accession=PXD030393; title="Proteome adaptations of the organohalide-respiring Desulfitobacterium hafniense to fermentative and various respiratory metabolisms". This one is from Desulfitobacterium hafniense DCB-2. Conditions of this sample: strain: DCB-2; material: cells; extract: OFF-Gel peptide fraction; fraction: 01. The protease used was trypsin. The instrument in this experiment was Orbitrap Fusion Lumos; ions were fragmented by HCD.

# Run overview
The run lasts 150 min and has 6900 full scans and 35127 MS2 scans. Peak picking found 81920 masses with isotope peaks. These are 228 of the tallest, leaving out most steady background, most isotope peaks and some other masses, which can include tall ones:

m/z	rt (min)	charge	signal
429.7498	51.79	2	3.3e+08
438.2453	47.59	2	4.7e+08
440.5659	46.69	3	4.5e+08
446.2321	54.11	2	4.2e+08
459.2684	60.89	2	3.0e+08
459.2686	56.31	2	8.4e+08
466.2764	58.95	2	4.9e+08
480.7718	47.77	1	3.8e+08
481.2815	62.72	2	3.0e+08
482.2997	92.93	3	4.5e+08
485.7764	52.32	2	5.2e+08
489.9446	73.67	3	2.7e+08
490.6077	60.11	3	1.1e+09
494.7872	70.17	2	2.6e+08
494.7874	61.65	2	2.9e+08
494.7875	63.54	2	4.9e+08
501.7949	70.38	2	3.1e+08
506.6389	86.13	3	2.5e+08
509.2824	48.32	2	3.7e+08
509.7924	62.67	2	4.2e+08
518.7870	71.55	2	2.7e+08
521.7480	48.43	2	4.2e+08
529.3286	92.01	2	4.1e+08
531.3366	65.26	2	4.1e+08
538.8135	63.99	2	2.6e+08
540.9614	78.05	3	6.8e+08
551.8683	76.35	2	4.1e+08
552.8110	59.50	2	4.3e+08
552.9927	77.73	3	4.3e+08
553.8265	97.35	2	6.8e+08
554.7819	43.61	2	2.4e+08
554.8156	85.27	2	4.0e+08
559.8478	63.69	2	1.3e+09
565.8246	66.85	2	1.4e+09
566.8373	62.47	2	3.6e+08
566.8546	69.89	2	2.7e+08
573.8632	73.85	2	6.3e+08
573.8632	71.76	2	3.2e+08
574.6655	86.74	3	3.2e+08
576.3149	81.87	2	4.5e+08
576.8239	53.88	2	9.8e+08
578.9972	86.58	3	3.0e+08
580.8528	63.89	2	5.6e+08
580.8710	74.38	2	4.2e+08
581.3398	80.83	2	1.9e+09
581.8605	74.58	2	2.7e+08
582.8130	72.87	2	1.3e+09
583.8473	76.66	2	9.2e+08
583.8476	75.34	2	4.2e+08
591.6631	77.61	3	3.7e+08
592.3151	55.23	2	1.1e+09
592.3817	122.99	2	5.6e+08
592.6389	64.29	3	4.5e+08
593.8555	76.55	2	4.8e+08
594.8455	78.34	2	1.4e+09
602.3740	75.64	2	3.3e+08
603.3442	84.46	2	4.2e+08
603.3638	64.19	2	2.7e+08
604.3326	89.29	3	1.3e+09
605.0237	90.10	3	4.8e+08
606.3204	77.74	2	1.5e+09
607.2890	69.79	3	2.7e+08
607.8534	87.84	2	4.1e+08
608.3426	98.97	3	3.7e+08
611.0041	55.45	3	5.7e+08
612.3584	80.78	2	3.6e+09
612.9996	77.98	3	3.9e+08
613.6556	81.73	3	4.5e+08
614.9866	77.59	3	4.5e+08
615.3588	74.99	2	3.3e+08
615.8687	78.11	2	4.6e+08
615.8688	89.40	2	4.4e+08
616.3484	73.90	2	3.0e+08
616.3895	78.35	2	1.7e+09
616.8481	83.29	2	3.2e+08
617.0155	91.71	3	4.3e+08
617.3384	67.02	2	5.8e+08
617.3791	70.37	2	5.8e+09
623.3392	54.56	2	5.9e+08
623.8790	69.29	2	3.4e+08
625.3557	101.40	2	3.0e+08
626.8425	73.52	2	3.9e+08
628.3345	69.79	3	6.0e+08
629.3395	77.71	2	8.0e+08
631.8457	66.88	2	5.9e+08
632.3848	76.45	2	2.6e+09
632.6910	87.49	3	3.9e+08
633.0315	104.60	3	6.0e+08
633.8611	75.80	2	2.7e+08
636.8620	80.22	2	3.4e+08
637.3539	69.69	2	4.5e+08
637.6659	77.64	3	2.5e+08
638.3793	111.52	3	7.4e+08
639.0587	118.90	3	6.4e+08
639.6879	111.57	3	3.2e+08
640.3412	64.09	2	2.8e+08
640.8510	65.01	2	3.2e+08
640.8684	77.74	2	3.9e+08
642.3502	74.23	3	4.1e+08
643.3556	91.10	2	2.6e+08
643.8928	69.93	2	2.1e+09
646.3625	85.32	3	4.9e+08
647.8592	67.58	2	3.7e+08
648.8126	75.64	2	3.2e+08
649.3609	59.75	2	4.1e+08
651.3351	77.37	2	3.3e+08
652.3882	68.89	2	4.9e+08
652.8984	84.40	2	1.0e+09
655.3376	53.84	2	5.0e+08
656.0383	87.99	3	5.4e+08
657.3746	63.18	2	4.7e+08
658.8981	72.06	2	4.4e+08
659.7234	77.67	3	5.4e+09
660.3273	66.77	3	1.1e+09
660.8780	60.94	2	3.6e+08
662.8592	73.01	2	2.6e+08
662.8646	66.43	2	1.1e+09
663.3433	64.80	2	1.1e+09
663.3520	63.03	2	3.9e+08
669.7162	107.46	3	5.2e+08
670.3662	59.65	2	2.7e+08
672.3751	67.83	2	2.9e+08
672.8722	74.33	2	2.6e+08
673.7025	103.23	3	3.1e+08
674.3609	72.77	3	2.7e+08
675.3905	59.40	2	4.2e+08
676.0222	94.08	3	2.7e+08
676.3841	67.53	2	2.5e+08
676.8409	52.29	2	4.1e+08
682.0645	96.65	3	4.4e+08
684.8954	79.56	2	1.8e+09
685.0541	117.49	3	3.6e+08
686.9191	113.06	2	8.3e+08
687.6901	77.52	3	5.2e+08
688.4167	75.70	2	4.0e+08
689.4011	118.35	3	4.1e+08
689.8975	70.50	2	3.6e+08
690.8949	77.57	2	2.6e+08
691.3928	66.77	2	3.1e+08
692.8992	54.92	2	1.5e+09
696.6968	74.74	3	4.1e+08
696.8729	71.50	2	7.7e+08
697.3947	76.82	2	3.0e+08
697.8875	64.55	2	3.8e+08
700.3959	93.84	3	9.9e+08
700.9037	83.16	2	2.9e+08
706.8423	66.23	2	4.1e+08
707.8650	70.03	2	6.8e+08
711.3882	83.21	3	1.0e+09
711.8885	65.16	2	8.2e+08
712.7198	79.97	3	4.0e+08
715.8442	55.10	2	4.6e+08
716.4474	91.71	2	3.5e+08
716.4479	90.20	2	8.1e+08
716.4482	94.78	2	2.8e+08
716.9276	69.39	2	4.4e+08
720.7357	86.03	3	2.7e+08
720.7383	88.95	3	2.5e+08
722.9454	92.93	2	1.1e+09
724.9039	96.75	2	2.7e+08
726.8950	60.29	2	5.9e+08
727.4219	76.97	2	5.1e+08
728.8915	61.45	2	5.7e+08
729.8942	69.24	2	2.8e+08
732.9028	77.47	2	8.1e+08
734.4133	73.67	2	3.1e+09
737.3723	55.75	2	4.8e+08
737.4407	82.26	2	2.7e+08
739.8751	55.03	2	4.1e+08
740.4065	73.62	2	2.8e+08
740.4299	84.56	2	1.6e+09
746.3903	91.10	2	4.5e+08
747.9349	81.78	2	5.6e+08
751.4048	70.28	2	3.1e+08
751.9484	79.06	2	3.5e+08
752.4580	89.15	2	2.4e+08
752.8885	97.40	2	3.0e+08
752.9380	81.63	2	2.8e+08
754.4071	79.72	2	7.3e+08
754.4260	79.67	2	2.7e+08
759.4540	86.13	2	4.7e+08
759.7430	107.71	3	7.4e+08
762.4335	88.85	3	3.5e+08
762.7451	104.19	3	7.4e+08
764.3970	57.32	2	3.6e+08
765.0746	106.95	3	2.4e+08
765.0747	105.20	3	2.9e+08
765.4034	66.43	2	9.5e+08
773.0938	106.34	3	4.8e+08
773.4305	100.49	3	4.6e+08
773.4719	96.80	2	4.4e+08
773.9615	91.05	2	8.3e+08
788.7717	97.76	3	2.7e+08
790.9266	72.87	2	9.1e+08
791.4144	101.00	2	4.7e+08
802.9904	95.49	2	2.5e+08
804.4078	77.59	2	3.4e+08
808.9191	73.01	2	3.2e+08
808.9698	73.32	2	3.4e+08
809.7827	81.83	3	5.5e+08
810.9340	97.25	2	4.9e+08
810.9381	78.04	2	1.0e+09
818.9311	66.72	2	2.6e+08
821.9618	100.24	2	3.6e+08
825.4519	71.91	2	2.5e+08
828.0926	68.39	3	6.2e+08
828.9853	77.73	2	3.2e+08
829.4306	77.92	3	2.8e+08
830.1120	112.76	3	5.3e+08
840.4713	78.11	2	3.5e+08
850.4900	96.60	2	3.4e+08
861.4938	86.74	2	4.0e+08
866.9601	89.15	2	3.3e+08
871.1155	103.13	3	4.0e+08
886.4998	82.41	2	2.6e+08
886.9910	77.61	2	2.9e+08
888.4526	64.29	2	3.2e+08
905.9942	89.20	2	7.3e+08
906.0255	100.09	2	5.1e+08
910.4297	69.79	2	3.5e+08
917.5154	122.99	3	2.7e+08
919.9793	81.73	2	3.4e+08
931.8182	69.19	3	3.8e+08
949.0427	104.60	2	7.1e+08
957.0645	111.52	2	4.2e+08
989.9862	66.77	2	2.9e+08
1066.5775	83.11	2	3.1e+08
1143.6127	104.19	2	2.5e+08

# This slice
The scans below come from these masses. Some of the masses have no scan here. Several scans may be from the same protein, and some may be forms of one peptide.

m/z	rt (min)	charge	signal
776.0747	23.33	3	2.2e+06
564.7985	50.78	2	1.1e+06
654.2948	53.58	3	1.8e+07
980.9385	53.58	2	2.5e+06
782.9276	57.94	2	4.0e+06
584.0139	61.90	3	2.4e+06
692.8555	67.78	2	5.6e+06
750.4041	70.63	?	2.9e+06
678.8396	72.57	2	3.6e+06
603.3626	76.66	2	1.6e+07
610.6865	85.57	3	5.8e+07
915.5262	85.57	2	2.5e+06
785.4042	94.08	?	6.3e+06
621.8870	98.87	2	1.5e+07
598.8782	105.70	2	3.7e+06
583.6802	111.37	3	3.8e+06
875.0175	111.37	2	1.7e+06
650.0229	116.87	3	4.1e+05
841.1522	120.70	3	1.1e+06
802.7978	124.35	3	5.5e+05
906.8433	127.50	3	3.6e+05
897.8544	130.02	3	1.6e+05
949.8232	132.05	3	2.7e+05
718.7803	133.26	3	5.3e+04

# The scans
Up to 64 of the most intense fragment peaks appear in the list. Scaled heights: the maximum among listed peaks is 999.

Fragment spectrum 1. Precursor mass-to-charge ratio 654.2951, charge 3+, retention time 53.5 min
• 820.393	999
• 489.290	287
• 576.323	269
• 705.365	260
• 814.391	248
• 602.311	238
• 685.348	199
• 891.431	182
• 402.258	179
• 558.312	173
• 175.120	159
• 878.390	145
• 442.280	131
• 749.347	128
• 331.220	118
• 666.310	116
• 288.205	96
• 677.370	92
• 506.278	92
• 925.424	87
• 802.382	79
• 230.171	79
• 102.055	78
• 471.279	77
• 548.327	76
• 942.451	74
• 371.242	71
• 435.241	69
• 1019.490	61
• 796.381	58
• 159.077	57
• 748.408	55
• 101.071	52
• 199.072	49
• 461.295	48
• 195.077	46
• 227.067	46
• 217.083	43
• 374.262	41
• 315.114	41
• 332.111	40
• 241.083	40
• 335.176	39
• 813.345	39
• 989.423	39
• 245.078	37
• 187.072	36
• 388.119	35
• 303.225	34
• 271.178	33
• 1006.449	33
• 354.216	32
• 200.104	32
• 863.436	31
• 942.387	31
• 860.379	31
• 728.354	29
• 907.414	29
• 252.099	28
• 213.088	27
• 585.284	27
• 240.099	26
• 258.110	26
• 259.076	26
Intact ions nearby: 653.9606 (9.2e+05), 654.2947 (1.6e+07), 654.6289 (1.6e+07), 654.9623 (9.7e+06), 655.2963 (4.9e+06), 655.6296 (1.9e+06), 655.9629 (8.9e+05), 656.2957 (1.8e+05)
Peak identities: 101.07 [immonium Q] | 102.06 [immonium E] | 159.08 [int. AS] | 175.12 [y1+] | 187.07 [int. DA] | 199.07 [int. SE-H2O] | 200.10 [int. AQ] | 217.08 [int. SE] | 227.07 [int. ED-H2O] | 230.17 [cleaved tag] | 240.10 [int. QE-H2O] | 245.08 [int. ED] | 258.11 [int. QE] | 271.18 [y2-NH3+] | 288.21 [y2+] | 303.23 [a1+] | 331.22 [b1+] | 332.11 [int. SED] | 371.24 [y3-CH4SO+] | 374.26 [a2+] | 402.26 [b2+] | 435.24 [y3+] | 442.28 [y4-CH4SO+] | 461.30 [a3+] | 471.28 [b3-H2O+] | 489.29 [b3+] | 506.28 [y4+] | 548.33 [a4+] | 558.31 [b4-H2O+] | 576.32 [b4+] | 602.31 [y5-CH4SO+] | 666.31 [y5+] | 677.37 [a5+] | 705.37 [b5+] | 749.35 [y6-CH4SO+] | 802.38 [b6-H2O+] | 813.35 [y6+] | 820.39 [b6+] | 863.44 [a7+] | 878.39 [y7-CH4SO+] | 891.43 [b7+] | 942.39 [y7+] | 1006.45 [y8-CH4SO+] | 1019.49 [b8+]
Match: (+229.16)-TASSEDAQEM(+15.99)C(+57.02)AM(+15.99)IR - almost certain, 99%

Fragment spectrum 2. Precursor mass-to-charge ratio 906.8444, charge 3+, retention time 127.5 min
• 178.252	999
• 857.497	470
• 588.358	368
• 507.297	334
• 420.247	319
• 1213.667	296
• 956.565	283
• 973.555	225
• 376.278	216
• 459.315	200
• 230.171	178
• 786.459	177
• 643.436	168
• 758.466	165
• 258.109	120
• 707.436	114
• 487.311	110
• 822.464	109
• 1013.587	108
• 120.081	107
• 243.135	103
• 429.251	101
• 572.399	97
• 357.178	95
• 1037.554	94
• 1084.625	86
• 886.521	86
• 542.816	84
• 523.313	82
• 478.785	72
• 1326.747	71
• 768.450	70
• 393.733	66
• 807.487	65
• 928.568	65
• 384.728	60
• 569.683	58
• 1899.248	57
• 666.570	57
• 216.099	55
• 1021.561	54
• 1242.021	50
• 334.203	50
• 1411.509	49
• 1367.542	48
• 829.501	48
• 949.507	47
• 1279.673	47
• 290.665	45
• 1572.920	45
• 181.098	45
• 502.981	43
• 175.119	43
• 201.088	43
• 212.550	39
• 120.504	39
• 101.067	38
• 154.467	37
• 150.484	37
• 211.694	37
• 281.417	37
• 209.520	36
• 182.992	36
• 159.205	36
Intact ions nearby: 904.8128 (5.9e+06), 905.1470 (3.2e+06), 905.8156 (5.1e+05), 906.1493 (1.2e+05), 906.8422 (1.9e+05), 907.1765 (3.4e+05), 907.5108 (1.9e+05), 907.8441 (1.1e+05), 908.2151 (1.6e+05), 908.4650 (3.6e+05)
Peak identities: 230.17 [cleaved tag] | 258.11 [int. GAE] | 357.18 [int. VGAE] | 376.28 [y1+] | 459.32 [a3+] | 487.31 [b3+] | 523.31 [y2+] | 572.40 [y3-CH4SO+] | 588.36 [b4+] | 643.44 [y4-CH4SO+] | 707.44 [y4+] | 758.47 [a6+] | 768.45 [b6-H2O+] | 786.46 [b6+] | 822.46 [y5+] | 829.50 [a7+] | 857.50 [b7+] | 886.52 [y6-CH4SO+] | 928.57 [a8+] | 956.57 [b8+] | 973.56 [y7-CH4SO+] | 1013.59 [b9+] | 1037.55 [y7+] | 1084.63 [b10+] | 1213.67 [b11+] | 1279.67 [y9+] | 1326.75 [b12+]
Match: (+229.16)-TGVTPTAVGAEILELSQDALM(+15.99)K(+229.16) - almost certain, 99%

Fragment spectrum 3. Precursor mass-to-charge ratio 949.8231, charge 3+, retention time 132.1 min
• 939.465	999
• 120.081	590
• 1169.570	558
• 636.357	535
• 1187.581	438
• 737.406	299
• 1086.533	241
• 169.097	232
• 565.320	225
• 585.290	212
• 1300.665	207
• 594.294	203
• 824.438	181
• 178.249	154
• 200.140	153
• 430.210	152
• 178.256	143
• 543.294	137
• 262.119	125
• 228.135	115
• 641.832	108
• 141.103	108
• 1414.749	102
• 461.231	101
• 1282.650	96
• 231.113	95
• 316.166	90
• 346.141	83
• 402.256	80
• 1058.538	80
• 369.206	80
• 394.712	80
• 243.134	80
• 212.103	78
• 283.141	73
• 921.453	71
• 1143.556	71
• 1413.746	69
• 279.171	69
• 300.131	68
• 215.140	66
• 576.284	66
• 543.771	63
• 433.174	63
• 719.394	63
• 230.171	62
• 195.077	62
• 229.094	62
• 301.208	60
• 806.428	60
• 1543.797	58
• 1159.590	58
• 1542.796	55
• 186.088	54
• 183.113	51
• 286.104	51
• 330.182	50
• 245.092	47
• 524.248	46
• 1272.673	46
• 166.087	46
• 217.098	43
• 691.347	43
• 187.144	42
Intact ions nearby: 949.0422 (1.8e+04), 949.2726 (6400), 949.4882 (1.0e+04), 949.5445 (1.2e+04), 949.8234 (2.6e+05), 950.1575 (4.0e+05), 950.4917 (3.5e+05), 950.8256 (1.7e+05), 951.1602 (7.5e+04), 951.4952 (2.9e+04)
Peak identities: 120.08 [immonium F] | 141.10 [int. PA-CO] | 166.09 [y1+] | 169.10 [int. PA] | 186.09 [int. NA] | 187.14 [int. TL-CO] | 200.14 [int. LN-CO] | 212.10 [int. NP] | 215.14 [int. TL] | 228.14 [int. LN] | 229.09 [int. NN] | 230.17 [cleaved tag] | 243.13 [int. LE] | 262.12 [int. FN] | 279.17 [y2+] | 283.14 [int. ANP] | 300.13 [int. NNA] | 301.21 [b1+] | 316.17 [int. PAF] | 402.26 [b2+] | 430.21 [int. NPAF] | 543.29 [int. PAFNL] | 565.32 [b3+] | 594.29 [y5-NH3+] | 636.36 [b4+] | 691.35 [y6-NH3+] | 719.39 [b5-H2O+] | 737.41 [b5+] | 806.43 [b6-H2O+] | 824.44 [b6+] | 921.45 [b7-H2O+] | 939.47 [b7+] | 1058.54 [a8+] | 1086.53 [b8+] | 1159.59 [a9+] | 1169.57 [b9-H2O+] | 1187.58 [b9+] | 1272.67 [a10+] | 1282.65 [b10-H2O+] | 1300.67 [b10+] | 1413.75 [b11+] | 1414.75 [b11+ 13C] | 1542.80 [b12+] | 1543.80 [b12+ 13C]
Match: (+229.16)-ATYATSDFTLLELNNAANPAFNLF - almost certain, 99%

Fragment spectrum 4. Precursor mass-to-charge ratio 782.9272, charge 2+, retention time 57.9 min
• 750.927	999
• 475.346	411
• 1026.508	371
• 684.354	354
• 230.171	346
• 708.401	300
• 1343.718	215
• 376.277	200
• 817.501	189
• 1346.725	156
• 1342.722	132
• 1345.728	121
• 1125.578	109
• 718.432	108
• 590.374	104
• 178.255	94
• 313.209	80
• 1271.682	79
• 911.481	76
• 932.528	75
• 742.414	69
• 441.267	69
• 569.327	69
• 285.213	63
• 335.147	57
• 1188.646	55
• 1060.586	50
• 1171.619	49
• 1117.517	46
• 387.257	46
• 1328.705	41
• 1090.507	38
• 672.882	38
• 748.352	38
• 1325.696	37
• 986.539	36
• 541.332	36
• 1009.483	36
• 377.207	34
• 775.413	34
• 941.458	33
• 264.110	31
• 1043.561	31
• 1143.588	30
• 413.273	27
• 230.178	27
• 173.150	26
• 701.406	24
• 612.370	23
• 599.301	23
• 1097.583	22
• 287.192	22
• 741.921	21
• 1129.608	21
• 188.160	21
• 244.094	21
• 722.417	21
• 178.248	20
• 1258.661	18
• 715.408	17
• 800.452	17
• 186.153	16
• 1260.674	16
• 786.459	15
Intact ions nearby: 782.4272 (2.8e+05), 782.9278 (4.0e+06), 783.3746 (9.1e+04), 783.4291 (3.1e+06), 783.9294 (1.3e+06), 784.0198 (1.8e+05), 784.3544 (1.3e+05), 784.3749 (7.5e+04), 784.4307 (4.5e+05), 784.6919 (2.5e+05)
Peak identities: 230.17 [cleaved tag] | 376.28 [y1+] | 377.21 [b1+] | 441.27 [b2-CH4SO+] | 475.35 [y2+] | 569.33 [b3-CH4SO+] | 590.37 [y3+] | 684.35 [b4-CH4SO+] | 701.41 [y4-NH3+] | 718.43 [y4+] | 748.35 [b4+] | 750.93 [p-CH4SO++] | 817.50 [y5+] | 911.48 [b6-CH4SO+] | 932.53 [y6+] | 1026.51 [b7-CH4SO+] | 1043.56 [y7-NH3+] | 1060.59 [y7+] | 1090.51 [b7+] | 1125.58 [b8-CH4SO+] | 1171.62 [y8-NH3+] | 1188.65 [y8+]
Match: (+229.16)-M(+15.99)QQDVQDVK(+229.16) - almost certain, 99%

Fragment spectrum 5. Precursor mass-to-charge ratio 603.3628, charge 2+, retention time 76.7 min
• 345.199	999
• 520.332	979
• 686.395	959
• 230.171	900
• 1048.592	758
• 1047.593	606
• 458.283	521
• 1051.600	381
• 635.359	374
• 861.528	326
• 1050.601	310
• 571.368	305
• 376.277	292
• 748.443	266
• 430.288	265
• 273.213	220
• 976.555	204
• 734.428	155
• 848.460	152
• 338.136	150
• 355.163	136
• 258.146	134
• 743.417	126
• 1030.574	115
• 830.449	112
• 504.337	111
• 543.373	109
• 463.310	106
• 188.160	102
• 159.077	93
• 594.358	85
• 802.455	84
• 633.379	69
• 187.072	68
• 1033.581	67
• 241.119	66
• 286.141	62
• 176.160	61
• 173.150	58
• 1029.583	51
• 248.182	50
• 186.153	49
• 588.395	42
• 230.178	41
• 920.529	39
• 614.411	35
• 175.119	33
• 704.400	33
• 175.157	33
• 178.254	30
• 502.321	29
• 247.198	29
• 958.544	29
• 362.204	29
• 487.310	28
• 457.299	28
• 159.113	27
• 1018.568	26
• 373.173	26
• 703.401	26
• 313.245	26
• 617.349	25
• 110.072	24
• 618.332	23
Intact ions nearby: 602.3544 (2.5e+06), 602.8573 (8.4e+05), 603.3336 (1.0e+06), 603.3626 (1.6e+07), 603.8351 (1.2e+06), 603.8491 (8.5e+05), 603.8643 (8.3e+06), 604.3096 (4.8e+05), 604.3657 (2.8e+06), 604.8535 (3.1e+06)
Peak identities: 230.17 [cleaved tag] | 286.14 [int. LDG] | 345.20 [b1+] | 373.17 [int. LDGS] | 376.28 [y1+] | 430.29 [a2+] | 458.28 [b2+] | 463.31 [y2+] | 502.32 [y3-H2O+] | 520.33 [y3+] | 543.37 [a3+] | 571.37 [b3+] | 594.36 [p-H2O++] | 617.35 [y4-H2O+] | 618.33 [y4-NH3+] | 635.36 [y4+] | 686.40 [b4+] | 743.42 [b5+] | 748.44 [y5+] | 802.46 [a6+] | 830.45 [b6+] | 861.53 [y6+]
Match: (+229.16)-DLLDGSK(+229.16) - almost certain, 99%

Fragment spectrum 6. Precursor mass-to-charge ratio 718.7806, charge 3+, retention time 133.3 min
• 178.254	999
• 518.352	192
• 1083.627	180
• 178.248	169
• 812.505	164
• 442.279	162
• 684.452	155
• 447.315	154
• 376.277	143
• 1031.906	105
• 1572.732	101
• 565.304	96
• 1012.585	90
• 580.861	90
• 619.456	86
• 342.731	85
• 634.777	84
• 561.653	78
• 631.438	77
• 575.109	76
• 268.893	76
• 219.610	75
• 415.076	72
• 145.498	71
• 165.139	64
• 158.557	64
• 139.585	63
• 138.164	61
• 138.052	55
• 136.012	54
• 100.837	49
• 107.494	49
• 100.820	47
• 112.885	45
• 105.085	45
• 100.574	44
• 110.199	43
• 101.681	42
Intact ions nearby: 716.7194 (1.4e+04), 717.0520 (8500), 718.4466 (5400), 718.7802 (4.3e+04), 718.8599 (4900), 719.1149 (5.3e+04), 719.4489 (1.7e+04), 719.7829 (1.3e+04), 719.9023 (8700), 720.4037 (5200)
Peak identities: 376.28 [y1+] | 447.32 [y2+] | 518.35 [y3+] | 631.44 [y4+] | 684.45 [b4+] | 812.51 [b5+] | 1012.59 [b7+] | 1083.63 [b8+]
Match: (+229.16)-LDLIQAEAIVDLIAAK(+229.16) - almost certain, 99%

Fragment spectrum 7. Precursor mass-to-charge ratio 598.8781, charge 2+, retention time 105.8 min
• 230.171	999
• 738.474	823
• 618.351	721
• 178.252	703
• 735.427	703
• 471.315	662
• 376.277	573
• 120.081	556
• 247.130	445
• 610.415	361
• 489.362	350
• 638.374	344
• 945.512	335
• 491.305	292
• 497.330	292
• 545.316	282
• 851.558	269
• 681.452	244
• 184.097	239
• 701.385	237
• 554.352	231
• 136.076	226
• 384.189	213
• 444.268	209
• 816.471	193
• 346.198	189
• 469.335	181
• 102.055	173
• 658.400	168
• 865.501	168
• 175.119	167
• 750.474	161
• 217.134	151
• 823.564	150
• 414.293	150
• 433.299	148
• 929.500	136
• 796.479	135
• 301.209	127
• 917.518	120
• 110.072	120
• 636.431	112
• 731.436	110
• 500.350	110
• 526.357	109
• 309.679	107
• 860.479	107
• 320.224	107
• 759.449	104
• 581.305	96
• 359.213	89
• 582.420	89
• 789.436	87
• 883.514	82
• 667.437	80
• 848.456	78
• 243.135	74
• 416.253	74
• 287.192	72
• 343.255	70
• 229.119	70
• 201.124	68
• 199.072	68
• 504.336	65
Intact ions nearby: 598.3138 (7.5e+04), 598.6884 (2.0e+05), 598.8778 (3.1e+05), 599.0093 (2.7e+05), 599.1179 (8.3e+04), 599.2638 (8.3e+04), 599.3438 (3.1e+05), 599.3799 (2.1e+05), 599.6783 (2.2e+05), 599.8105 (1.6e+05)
Peak identities: none made
Match: not identified

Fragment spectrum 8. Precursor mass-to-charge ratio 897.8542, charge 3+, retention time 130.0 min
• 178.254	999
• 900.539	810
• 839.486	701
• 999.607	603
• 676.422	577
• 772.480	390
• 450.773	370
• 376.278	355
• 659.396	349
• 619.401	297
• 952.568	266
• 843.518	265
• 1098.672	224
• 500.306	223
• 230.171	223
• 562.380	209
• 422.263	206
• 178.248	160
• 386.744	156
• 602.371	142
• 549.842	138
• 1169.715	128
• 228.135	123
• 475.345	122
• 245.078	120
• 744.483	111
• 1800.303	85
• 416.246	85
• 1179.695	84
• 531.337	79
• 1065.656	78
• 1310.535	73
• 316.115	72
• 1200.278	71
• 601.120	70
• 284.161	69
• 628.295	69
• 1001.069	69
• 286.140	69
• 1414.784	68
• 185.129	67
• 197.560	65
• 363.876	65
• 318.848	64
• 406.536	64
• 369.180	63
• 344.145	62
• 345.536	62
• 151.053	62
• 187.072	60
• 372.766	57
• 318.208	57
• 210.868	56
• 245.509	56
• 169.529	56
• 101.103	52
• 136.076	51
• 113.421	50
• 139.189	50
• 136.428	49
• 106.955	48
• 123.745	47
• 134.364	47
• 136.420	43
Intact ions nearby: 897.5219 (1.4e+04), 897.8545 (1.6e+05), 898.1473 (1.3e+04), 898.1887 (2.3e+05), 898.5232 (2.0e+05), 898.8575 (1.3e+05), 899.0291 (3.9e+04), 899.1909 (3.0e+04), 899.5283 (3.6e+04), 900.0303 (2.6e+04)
Peak identities: 136.08 [immonium Y] | 185.13 [int. LA] | 187.07 [int. AD] | 228.14 [int. NI] | 230.17 [cleaved tag] | 245.08 [int. DE] | 286.14 [int. VAD] | 316.12 [int. ADE] | 344.15 [int. DEV] | 376.28 [y1+] | 475.35 [y2+] | 531.34 [b3+] | 562.38 [y3+] | 602.37 [b4+] | 619.40 [y4+] | 659.40 [b5+] | 676.42 [y5+] | 744.48 [a6+] | 772.48 [b6+] | 839.49 [y6+] | 843.52 [b7+] | 900.54 [b8+] | 952.57 [y7+] | 999.61 [b9+] | 1065.66 [y8+] | 1098.67 [b10+] | 1169.72 [b11+] | 1179.70 [y9+]
Match: (+229.16)-STLAGIAGVVADEVNILYGGSVK(+229.16) - almost certain, 99%

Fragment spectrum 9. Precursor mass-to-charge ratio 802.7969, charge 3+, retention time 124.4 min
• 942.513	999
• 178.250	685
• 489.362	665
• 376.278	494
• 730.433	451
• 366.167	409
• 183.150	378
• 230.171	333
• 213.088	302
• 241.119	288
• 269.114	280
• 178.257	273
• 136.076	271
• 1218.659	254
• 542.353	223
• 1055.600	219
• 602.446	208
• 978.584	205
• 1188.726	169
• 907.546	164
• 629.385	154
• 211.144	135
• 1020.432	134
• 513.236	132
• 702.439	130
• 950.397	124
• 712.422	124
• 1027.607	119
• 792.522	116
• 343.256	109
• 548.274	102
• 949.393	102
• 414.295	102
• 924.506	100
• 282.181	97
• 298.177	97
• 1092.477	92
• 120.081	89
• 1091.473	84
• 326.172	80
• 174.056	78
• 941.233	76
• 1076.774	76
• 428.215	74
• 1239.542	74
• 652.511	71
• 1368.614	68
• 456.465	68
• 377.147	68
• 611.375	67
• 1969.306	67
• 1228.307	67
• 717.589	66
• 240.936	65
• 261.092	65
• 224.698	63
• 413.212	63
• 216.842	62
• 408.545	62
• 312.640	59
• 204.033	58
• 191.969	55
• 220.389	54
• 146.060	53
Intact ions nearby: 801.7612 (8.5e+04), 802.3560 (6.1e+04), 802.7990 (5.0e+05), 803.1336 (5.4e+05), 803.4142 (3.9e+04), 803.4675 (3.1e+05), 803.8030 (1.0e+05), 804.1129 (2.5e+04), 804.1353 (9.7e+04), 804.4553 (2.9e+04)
Peak identities: 136.08 [immonium Y] | 183.15 [int. PI-CO] | 211.14 [int. PI] | 213.09 [int. PD] | 230.17 [cleaved tag] | 282.18 [int. PIA] | 326.17 [int. PDI] | 343.26 [b1+] | 376.28 [y1+] | 377.15 [int. ADW(+3.99)] | 414.30 [b2+] | 489.36 [y2+] | 542.35 [b3+] | 602.45 [y3+] | 611.38 [b4-H2O+] | 629.39 [b4+] | 702.44 [a5+] | 712.42 [b5-H2O+] | 730.43 [b5+] | 792.52 [y4+] | 907.55 [y5+] | 924.51 [b7-H2O+] | 942.51 [b7+] | 978.58 [y6+] | 1027.61 [a8+] | 1055.60 [b8+] | 1188.73 [y8+] | 1218.66 [b9+]
Match: (+229.16)-IAQSTPDIYPIADW(+3.99)ILK(+229.16) - highly likely, 90%

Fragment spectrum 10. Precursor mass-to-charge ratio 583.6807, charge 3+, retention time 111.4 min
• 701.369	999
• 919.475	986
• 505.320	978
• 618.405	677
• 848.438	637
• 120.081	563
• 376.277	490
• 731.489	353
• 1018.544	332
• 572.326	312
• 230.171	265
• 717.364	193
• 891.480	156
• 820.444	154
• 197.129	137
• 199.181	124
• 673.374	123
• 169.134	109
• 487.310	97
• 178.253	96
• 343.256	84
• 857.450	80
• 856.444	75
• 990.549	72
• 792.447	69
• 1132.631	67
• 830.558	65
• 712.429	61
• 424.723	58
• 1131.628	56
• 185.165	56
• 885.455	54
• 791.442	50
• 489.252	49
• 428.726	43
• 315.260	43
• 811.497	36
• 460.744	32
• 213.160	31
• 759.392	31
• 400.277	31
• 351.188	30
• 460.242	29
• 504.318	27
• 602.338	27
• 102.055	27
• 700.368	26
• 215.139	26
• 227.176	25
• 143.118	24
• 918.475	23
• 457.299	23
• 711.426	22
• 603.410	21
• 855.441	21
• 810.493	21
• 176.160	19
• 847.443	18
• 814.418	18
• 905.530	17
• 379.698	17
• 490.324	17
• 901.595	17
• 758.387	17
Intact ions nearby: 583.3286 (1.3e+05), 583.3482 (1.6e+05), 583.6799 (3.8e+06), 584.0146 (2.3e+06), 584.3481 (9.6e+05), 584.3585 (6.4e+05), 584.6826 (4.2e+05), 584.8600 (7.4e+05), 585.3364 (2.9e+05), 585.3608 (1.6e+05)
Peak identities: 102.06 [immonium E] | 120.08 [immonium F] | 185.17 [int. VL-CO] | 199.18 [int. LI-CO] | 213.16 [int. VL] | 227.18 [int. LI] | 230.17 [cleaved tag] | 315.26 [a1+] | 343.26 [b1+] | 376.28 [y1+] | 400.28 [b2+] | 457.30 [b3+] | 487.31 [y2-H2O+] | 505.32 [y2+] | 572.33 [b4+] | 618.41 [y3+] | 673.37 [a5+] | 701.37 [b5+] | 731.49 [y4+] | 820.44 [a6+] | 830.56 [y5+] | 848.44 [b6+] | 891.48 [a7+] | 901.60 [y6+] | 919.48 [b7+] | 990.55 [a8+] | 1018.54 [b8+] | 1131.63 [b9+] | 1132.63 [b9+ 13C]
Match: (+229.16)-IGGDEFAVLIEK(+229.16) - almost certain, 99%

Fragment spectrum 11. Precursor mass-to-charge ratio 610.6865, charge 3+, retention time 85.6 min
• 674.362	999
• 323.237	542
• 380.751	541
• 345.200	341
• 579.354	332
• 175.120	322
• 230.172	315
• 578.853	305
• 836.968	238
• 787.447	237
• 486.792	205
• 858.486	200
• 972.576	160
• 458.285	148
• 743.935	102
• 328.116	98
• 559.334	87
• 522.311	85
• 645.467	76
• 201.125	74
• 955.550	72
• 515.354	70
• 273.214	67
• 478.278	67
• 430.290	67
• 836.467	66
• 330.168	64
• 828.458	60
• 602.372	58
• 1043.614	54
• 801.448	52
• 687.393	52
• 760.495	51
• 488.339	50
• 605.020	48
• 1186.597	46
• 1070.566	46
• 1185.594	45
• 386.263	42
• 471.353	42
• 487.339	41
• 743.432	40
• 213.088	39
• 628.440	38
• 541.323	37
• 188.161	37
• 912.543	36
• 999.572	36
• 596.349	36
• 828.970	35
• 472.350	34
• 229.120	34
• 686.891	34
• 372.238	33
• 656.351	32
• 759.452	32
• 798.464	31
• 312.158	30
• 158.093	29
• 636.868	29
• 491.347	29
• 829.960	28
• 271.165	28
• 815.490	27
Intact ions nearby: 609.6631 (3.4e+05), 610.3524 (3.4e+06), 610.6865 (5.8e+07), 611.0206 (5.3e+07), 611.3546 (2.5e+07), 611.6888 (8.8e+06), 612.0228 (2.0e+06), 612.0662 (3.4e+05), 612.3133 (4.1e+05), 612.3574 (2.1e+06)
Peak identities: 158.09 [y1-NH3+] | 175.12 [y1+] | 201.13 [int. DL-CO] | 213.09 [int. PD] | 229.12 [int. DL] | 230.17 [cleaved tag] | 312.16 [int. LTD-H2O] | 323.24 [y3++] | 328.12 [int. PDD] | 330.17 [int. LTD] | 345.20 [b1+] | 372.24 [y4-NH3++] | 380.75 [y4++] | 430.29 [a2+] | 458.29 [b2+] | 471.35 [int. LK(+229.16)] | 478.28 [y6-NH3++] | 486.79 [y6++] | 515.35 [y2-NH3+] | 522.31 [y7++] | 541.32 [b3-H2O+] | 559.33 [b3+] | 578.85 [y8++] | 579.35 [y8++ 13C] | 628.44 [y3-NH3+] | 645.47 [y3+] | 656.35 [b4-H2O+] | 674.36 [b4+] | 686.89 [y10++] | 687.39 [y10++ 13C] | 743.43 [y11++] | 759.45 [a5+] | 760.50 [y4+] | 787.45 [b5+] | 798.46 [int. PDDLK(+229.16)] | 858.49 [b6+] | 955.55 [y6-NH3+] | 972.58 [y6+] | 1043.61 [y7+] | 1070.57 [b8+] | 1185.59 [b9+] | 1186.60 [b9+ 13C]
Match: (+229.16)-DLTDLAPDDLK(+229.16)R - almost certain, 99%

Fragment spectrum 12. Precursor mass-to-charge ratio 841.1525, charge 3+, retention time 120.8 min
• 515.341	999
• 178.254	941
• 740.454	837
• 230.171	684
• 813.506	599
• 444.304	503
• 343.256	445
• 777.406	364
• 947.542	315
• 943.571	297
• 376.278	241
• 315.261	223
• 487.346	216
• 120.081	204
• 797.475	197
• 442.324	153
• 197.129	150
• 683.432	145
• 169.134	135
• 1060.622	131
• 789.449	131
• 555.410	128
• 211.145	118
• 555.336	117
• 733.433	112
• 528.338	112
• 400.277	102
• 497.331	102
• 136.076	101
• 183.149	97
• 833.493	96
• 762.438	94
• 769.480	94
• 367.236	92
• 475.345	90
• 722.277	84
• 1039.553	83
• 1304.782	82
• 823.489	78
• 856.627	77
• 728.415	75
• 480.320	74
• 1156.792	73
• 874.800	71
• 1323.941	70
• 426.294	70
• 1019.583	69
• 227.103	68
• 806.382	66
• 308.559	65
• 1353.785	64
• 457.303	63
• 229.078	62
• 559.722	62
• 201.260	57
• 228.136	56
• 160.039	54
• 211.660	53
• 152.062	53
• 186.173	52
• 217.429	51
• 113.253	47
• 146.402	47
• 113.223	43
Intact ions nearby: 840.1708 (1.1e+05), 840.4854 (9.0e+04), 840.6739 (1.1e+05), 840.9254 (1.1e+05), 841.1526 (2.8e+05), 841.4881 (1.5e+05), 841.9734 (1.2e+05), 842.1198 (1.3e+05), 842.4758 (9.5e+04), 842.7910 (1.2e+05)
Peak identities: 136.08 [immonium Y] | 230.17 [cleaved tag] | 315.26 [a1+] | 343.26 [b1+] | 376.28 [y1+] | 442.32 [b2+] | 475.35 [y2+] | 555.41 [b3+] | 733.43 [y4+] | 833.49 [b5+] | 943.57 [y6+] | 947.54 [b6+] | 1060.62 [b7+]
Match: (+229.16)-IVLYDNLLNQYPLEEVK(+229.16) - almost certain, 98%

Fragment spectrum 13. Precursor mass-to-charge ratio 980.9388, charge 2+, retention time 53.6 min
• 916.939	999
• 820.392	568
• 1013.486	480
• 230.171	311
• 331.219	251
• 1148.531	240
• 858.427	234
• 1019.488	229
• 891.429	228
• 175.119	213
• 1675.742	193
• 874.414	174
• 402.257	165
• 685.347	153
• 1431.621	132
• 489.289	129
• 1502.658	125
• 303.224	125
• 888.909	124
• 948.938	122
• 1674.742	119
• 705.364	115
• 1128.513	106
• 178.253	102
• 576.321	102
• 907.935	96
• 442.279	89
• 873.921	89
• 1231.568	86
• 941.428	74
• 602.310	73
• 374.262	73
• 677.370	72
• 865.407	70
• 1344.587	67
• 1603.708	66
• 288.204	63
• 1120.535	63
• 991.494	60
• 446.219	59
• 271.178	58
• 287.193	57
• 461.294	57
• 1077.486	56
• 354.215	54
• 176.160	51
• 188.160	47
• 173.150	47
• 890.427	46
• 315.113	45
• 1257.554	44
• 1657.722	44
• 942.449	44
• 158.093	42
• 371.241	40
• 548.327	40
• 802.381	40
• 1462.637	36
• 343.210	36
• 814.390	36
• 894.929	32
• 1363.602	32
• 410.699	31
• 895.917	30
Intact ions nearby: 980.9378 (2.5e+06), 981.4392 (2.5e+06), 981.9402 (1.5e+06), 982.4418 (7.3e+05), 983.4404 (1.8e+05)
The same neutral mass as scan 1, in a different charge state and at about the same time. The peaks in common include scan 1's b3+, b4+, b5+, b6+, b7+, b8+, y1+ and y2+.
Peak identities: 158.09 [y1-NH3+] | 175.12 [y1+] | 230.17 [cleaved tag] | 271.18 [y2-NH3+] | 288.20 [y2+] | 303.22 [a1+] | 331.22 [b1+] | 371.24 [y3-CH4SO+] | 374.26 [a2+] | 402.26 [b2+] | 442.28 [y4-CH4SO+] | 461.29 [a3+] | 489.29 [b3+] | 548.33 [a4+] | 576.32 [b4+] | 602.31 [y5-CH4SO+] | 677.37 [a5+] | 705.36 [b5+] | 802.38 [b6-H2O+] | 820.39 [b6+] | 891.43 [b7+] | 948.94 [p-CH4SO++] | 991.49 [a8+] | 1019.49 [b8+] | 1077.49 [y9-CH4SO+] | 1120.54 [a9+] | 1148.53 [b9+] | 1231.57 [b10-CH4SO+] | 1462.64 [b12-CH4SO+]
Match: (+229.16)-TASSEDAQEM(+15.99)C(+57.02)AM(+15.99)IR - almost certain, 99%

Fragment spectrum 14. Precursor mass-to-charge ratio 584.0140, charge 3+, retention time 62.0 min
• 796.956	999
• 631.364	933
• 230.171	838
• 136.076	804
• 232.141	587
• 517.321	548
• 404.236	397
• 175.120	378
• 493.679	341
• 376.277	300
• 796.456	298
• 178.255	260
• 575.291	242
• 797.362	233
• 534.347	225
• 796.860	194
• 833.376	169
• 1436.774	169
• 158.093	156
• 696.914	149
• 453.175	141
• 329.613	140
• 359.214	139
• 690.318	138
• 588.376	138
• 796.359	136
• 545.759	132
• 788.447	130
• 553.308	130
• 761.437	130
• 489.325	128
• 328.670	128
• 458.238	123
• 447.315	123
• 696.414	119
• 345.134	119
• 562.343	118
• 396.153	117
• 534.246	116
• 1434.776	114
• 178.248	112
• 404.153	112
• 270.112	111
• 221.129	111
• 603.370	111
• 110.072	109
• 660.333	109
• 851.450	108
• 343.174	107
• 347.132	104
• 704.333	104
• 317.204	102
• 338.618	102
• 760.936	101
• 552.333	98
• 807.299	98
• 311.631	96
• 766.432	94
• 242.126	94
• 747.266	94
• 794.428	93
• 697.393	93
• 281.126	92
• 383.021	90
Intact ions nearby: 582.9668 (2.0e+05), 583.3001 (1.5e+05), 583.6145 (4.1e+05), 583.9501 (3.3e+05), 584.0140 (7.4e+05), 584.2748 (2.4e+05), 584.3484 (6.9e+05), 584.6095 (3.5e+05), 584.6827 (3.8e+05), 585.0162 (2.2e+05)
Peak identities: 230.17 [cleaved tag] | 359.21 [b1+] | 376.28 [y1+] | 575.29 [b3+] | 588.38 [y6++] | 696.41 [y8++] | 696.91 [y8++ 13C] | 704.33 [b4+] | 833.38 [b5+]
Match: (+229.16)-ETDEEIAK(+229.16)K(+229.16) - highly likely, 85%

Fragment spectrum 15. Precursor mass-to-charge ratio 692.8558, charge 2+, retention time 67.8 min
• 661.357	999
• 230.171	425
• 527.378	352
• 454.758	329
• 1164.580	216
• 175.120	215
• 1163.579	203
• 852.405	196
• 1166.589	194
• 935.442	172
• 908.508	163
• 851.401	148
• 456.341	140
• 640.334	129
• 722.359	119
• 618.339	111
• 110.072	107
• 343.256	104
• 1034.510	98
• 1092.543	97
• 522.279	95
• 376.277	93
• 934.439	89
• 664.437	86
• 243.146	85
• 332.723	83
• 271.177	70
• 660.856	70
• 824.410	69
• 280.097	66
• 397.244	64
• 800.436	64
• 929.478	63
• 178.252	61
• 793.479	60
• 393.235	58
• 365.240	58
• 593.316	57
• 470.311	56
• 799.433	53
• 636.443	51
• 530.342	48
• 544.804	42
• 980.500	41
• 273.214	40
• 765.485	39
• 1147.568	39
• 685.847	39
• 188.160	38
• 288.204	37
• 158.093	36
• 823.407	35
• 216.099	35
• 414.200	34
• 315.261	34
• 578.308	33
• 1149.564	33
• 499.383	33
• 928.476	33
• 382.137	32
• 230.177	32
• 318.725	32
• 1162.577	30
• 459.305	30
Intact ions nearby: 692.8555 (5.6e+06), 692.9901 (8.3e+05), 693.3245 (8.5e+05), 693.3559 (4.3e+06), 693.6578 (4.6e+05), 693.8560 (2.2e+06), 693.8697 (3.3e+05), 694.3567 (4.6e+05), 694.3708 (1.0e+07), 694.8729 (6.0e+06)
Peak identities: 158.09 [y1-NH3+] | 175.12 [y1+] | 230.17 [cleaved tag] | 271.18 [y2-NH3+] | 288.20 [y2+] | 365.24 [a1+] | 393.24 [b1+] | 470.31 [y4-CH4SO+] | 522.28 [b2+] | 593.32 [b3+] | 660.86 [p-CH4SO++] | 722.36 [b4+] | 799.43 [y7-CH4SO+] | 823.41 [a5+] | 851.40 [b5+] | 928.48 [y8-CH4SO+] | 934.44 [b6-CH4SO+]
Match: (+229.16)-YEAEEM(+15.99)VIR - highly likely, 90%

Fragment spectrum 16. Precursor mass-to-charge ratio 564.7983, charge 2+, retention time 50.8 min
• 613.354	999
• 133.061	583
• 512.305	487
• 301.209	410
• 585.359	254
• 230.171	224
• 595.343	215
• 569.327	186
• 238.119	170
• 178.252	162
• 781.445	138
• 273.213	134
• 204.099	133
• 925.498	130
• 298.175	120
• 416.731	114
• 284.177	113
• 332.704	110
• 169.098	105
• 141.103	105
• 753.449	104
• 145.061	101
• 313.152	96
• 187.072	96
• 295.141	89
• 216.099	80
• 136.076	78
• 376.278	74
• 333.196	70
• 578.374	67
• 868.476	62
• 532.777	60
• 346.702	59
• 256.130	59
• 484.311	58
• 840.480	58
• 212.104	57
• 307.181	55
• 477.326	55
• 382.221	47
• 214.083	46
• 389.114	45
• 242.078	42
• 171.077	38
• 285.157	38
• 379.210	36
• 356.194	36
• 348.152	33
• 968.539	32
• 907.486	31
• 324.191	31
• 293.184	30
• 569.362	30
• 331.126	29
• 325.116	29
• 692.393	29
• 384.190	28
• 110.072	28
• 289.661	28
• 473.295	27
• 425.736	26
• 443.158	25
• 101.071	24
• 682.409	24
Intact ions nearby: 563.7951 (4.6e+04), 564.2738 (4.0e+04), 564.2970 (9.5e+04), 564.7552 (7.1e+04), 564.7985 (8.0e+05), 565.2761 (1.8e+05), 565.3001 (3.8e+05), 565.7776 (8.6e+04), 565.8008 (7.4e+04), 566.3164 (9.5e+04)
Peak identities: 133.06 [y1+] | 141.10 [int. PA-CO] | 145.06 [int. SG] | 169.10 [int. PA] | 187.07 [y2-NH3+] | 204.10 [y2+] | 212.10 [int. PN] | 216.10 [int. NT] | 230.17 [cleaved tag] | 238.12 [int. PAS-H2O] | 256.13 [int. PAS] | 273.21 [a1+] | 295.14 [int. PNT-H2O] | 301.21 [b1+] | 313.15 [int. PNT] | 331.13 [y4-NH3+] | 348.15 [y4+] | 384.19 [int. NTPA] | 484.31 [a3+] | 512.31 [b3+] | 585.36 [a4+] | 595.34 [b4-H2O+] | 613.35 [b4+] | 692.39 [b5-H2O+] | 753.45 [a6+] | 781.45 [b6+] | 840.48 [a7+] | 868.48 [b7+] | 907.49 [b8-H2O+] | 925.50 [b8+]
Match: (+229.16)-APNTPASGAN - almost certain, 99%

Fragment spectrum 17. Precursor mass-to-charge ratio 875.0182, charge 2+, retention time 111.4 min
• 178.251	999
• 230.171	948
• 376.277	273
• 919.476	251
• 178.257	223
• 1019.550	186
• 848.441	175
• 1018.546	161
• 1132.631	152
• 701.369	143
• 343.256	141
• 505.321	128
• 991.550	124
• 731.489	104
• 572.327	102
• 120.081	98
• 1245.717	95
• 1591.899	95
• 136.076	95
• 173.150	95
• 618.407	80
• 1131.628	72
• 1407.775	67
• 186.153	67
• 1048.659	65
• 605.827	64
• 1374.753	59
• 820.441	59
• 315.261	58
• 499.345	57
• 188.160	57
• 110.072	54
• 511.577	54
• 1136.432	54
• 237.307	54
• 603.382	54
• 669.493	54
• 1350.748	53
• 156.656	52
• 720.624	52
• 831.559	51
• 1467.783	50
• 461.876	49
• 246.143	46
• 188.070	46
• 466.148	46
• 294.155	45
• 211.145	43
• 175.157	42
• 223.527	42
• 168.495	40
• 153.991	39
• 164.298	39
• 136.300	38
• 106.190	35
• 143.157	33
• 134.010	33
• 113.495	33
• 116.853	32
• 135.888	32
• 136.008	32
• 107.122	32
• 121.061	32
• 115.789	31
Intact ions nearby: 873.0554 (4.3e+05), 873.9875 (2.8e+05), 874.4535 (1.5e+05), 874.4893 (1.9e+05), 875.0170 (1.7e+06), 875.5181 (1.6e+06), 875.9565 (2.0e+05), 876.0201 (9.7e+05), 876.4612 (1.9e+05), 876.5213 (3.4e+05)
Same neutral mass as scan 10, at another charge and at about the same time. The peaks in common include scan 10's b6+, b7+, b8+, b9+, y1+, y2+, y3+ and y4+.
Peak identities: 120.08 [immonium F] | 230.17 [cleaved tag] | 315.26 [a1+] | 343.26 [b1+] | 376.28 [y1+] | 505.32 [y2+] | 572.33 [b4+] | 618.41 [y3+] | 701.37 [b5+] | 731.49 [y4+] | 820.44 [a6+] | 848.44 [b6+] | 919.48 [b7+] | 1018.55 [b8+] | 1019.55 [b8+ 13C] | 1048.66 [y7+] | 1131.63 [b9+]
Match: (+229.16)-IGGDEFAVLIEK(+229.16) - almost certain, 99%

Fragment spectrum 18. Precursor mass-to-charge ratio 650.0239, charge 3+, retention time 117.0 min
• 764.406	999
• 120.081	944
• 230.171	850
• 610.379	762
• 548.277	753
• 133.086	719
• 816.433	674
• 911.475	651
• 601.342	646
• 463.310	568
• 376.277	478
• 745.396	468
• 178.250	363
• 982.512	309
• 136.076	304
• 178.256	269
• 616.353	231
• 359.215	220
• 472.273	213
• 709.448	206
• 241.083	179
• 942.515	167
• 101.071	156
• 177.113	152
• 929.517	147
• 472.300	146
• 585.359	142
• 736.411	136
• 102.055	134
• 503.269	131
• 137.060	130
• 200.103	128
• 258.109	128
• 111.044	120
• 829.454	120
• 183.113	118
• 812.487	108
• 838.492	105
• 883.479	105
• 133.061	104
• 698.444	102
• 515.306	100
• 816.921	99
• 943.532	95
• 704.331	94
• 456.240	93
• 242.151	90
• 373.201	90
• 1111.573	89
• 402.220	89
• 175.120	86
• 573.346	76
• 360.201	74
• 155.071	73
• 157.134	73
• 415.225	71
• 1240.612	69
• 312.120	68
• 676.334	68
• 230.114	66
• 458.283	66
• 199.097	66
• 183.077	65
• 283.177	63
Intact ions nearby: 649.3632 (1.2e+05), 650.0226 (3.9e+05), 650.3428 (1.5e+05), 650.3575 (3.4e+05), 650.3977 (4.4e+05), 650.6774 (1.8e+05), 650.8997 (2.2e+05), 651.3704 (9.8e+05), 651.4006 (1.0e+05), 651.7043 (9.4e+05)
Peak identities: 101.07 [immonium Q] | 102.06 [immonium E] | 120.08 [immonium F] | 136.08 [immonium Y] | 200.10 [int. AQ] | 230.11 [int. QE-CO] | 230.17 [cleaved tag] | 258.11 [int. QE] | 359.22 [b1+] | 376.28 [y1+] | 463.31 [y2+] | 472.30 [b2+] | 573.35 [a3+] | 601.34 [b3+] | 610.38 [y3+] | 709.45 [y4+] | 736.41 [a4+] | 764.41 [b4+] | 838.49 [y5+] | 883.48 [a5+] | 911.48 [b5+] | 982.51 [b6+]
Match: (+229.16)-EIEYFAQEVFSK(+229.16) - almost certain, 99%

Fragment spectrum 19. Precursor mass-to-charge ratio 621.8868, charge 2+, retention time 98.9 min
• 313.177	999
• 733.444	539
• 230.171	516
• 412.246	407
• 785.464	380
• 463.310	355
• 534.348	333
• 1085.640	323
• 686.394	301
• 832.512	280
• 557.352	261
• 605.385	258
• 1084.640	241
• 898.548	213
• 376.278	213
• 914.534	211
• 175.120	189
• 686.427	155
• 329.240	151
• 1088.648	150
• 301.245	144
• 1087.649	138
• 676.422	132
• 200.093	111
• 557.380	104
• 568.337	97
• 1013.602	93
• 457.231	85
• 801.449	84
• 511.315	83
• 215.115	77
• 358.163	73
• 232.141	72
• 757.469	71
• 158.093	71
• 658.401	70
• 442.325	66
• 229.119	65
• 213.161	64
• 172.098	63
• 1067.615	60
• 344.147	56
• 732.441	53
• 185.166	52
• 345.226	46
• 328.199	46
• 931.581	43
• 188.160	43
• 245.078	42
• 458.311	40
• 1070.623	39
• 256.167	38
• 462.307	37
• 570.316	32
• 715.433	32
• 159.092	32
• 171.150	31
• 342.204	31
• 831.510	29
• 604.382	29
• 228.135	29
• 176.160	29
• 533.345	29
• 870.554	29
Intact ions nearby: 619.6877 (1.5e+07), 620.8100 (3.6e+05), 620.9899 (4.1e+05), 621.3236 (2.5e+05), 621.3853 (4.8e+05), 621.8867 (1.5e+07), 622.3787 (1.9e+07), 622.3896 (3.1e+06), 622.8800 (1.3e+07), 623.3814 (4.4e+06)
Peak identities: 158.09 [y1-NH3+] | 175.12 [y1+] | 215.12 [y2-NH3+] | 230.17 [cleaved tag] | 232.14 [y2+] | 301.25 [a1+] | 328.20 [y3-NH3+] | 329.24 [b1+] | 342.20 [int. EVL] | 344.15 [int. DEV] | 345.23 [y3+] | 358.16 [int. LDE] | 442.33 [b2+] | 457.23 [int. LDEV] | 458.31 [y4+] | 557.35 [b3+] | 557.38 [y5+] | 658.40 [a4+] | 686.39 [b4+] | 686.43 [y6+] | 757.47 [a5+] | 785.46 [b5+] | 801.45 [y7+] | 870.55 [a6+] | 898.55 [b6+] | 914.53 [y8+]
Match: (+229.16)-VLDEVLIGR - almost certain, 99%

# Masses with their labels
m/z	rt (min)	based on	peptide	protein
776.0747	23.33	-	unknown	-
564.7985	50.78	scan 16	(+229.16)-APNTPASGAN	Protease 1 (P15636) of Achromobacter lyticus, a contaminant
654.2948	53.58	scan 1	(+229.16)-TASSEDAQEM(+15.99)C(+57.02)AM(+15.99)IR	tpiA
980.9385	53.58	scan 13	(+229.16)-TASSEDAQEM(+15.99)C(+57.02)AM(+15.99)IR	tpiA
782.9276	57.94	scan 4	(+229.16)-M(+15.99)QQDVQDVK(+229.16)	Diguanylate cyclase and metal dependent phosphohydrolase (B8FWR8)
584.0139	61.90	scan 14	(+229.16)-ETDEEIAK(+229.16)K(+229.16)	tpiA
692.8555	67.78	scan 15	(+229.16)-YEAEEM(+15.99)VIR	Diguanylate cyclase and metal dependent phosphohydrolase (B8FWR8)
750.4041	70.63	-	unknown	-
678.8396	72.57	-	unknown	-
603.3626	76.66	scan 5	(+229.16)-DLLDGSK(+229.16)	mnmE
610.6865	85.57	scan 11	(+229.16)-DLTDLAPDDLK(+229.16)R	tpiA
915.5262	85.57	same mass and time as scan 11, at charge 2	(+229.16)-DLTDLAPDDLK(+229.16)R	tpiA
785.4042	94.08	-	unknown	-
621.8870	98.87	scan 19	(+229.16)-VLDEVLIGR	mnmE
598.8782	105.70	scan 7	unknown	-
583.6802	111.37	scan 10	(+229.16)-IGGDEFAVLIEK(+229.16)	Diguanylate cyclase and metal dependent phosphohydrolase (B8FWR8)
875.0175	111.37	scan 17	(+229.16)-IGGDEFAVLIEK(+229.16)	Diguanylate cyclase and metal dependent phosphohydrolase (B8FWR8)
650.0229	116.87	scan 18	(+229.16)-EIEYFAQEVFSK(+229.16)	Diguanylate cyclase and metal dependent phosphohydrolase (B8FWR8)
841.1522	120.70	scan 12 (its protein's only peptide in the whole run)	(+229.16)-IVLYDNLLNQYPLEEVK(+229.16)	Ste24 endopeptidase (B8FYQ1) (rests on one peptide)
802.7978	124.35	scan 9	(+229.16)-IAQSTPDIYPIADW(+3.99)ILK(+229.16)	Diguanylate cyclase and metal dependent phosphohydrolase (B8FWR8)
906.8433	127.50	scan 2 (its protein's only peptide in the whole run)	(+229.16)-TGVTPTAVGAEILELSQDALM(+15.99)K(+229.16)	Transcriptional regulator, LysR family (B8FQH9) (rests on one peptide)
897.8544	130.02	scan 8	(+229.16)-STLAGIAGVVADEVNILYGGSVK(+229.16)	tpiA
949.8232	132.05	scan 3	(+229.16)-ATYATSDFTLLELNNAANPAFNLF	Protease 1 (P15636) of Achromobacter lyticus, a contaminant
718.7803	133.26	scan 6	(+229.16)-LDLIQAEAIVDLIAAK(+229.16)	mnmE

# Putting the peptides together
- Scans 1, 8, 11, 13 and 14: 4 peptides of Triosephosphate isomerase (tpiA, B8FXW1). These scans cover residues 106-114, 152-163 and 179-216 of its 255 residues.
- Scans 3 and 16: 2 peptides of Protease 1 (P15636, Achromobacter lyticus), a common contaminant. These scans cover residues 287-296 and 312-335 of its 653 residues.
- Scans 4, 9, 10, 15, 17 and 18: 5 peptides of Diguanylate cyclase and metal dependent phosphohydrolase (Dhaf_4565, B8FWR8). These scans cover residues 1-9, 199-207, 304-315, 575-586 and 743-759 of its 833 residues.
- Scans 5, 6 and 19: 3 peptides of tRNA modification GTPase MnmE (mnmE, Q24M98). These scans cover residues 62-70, 124-139 and 205-211 of its 459 residues.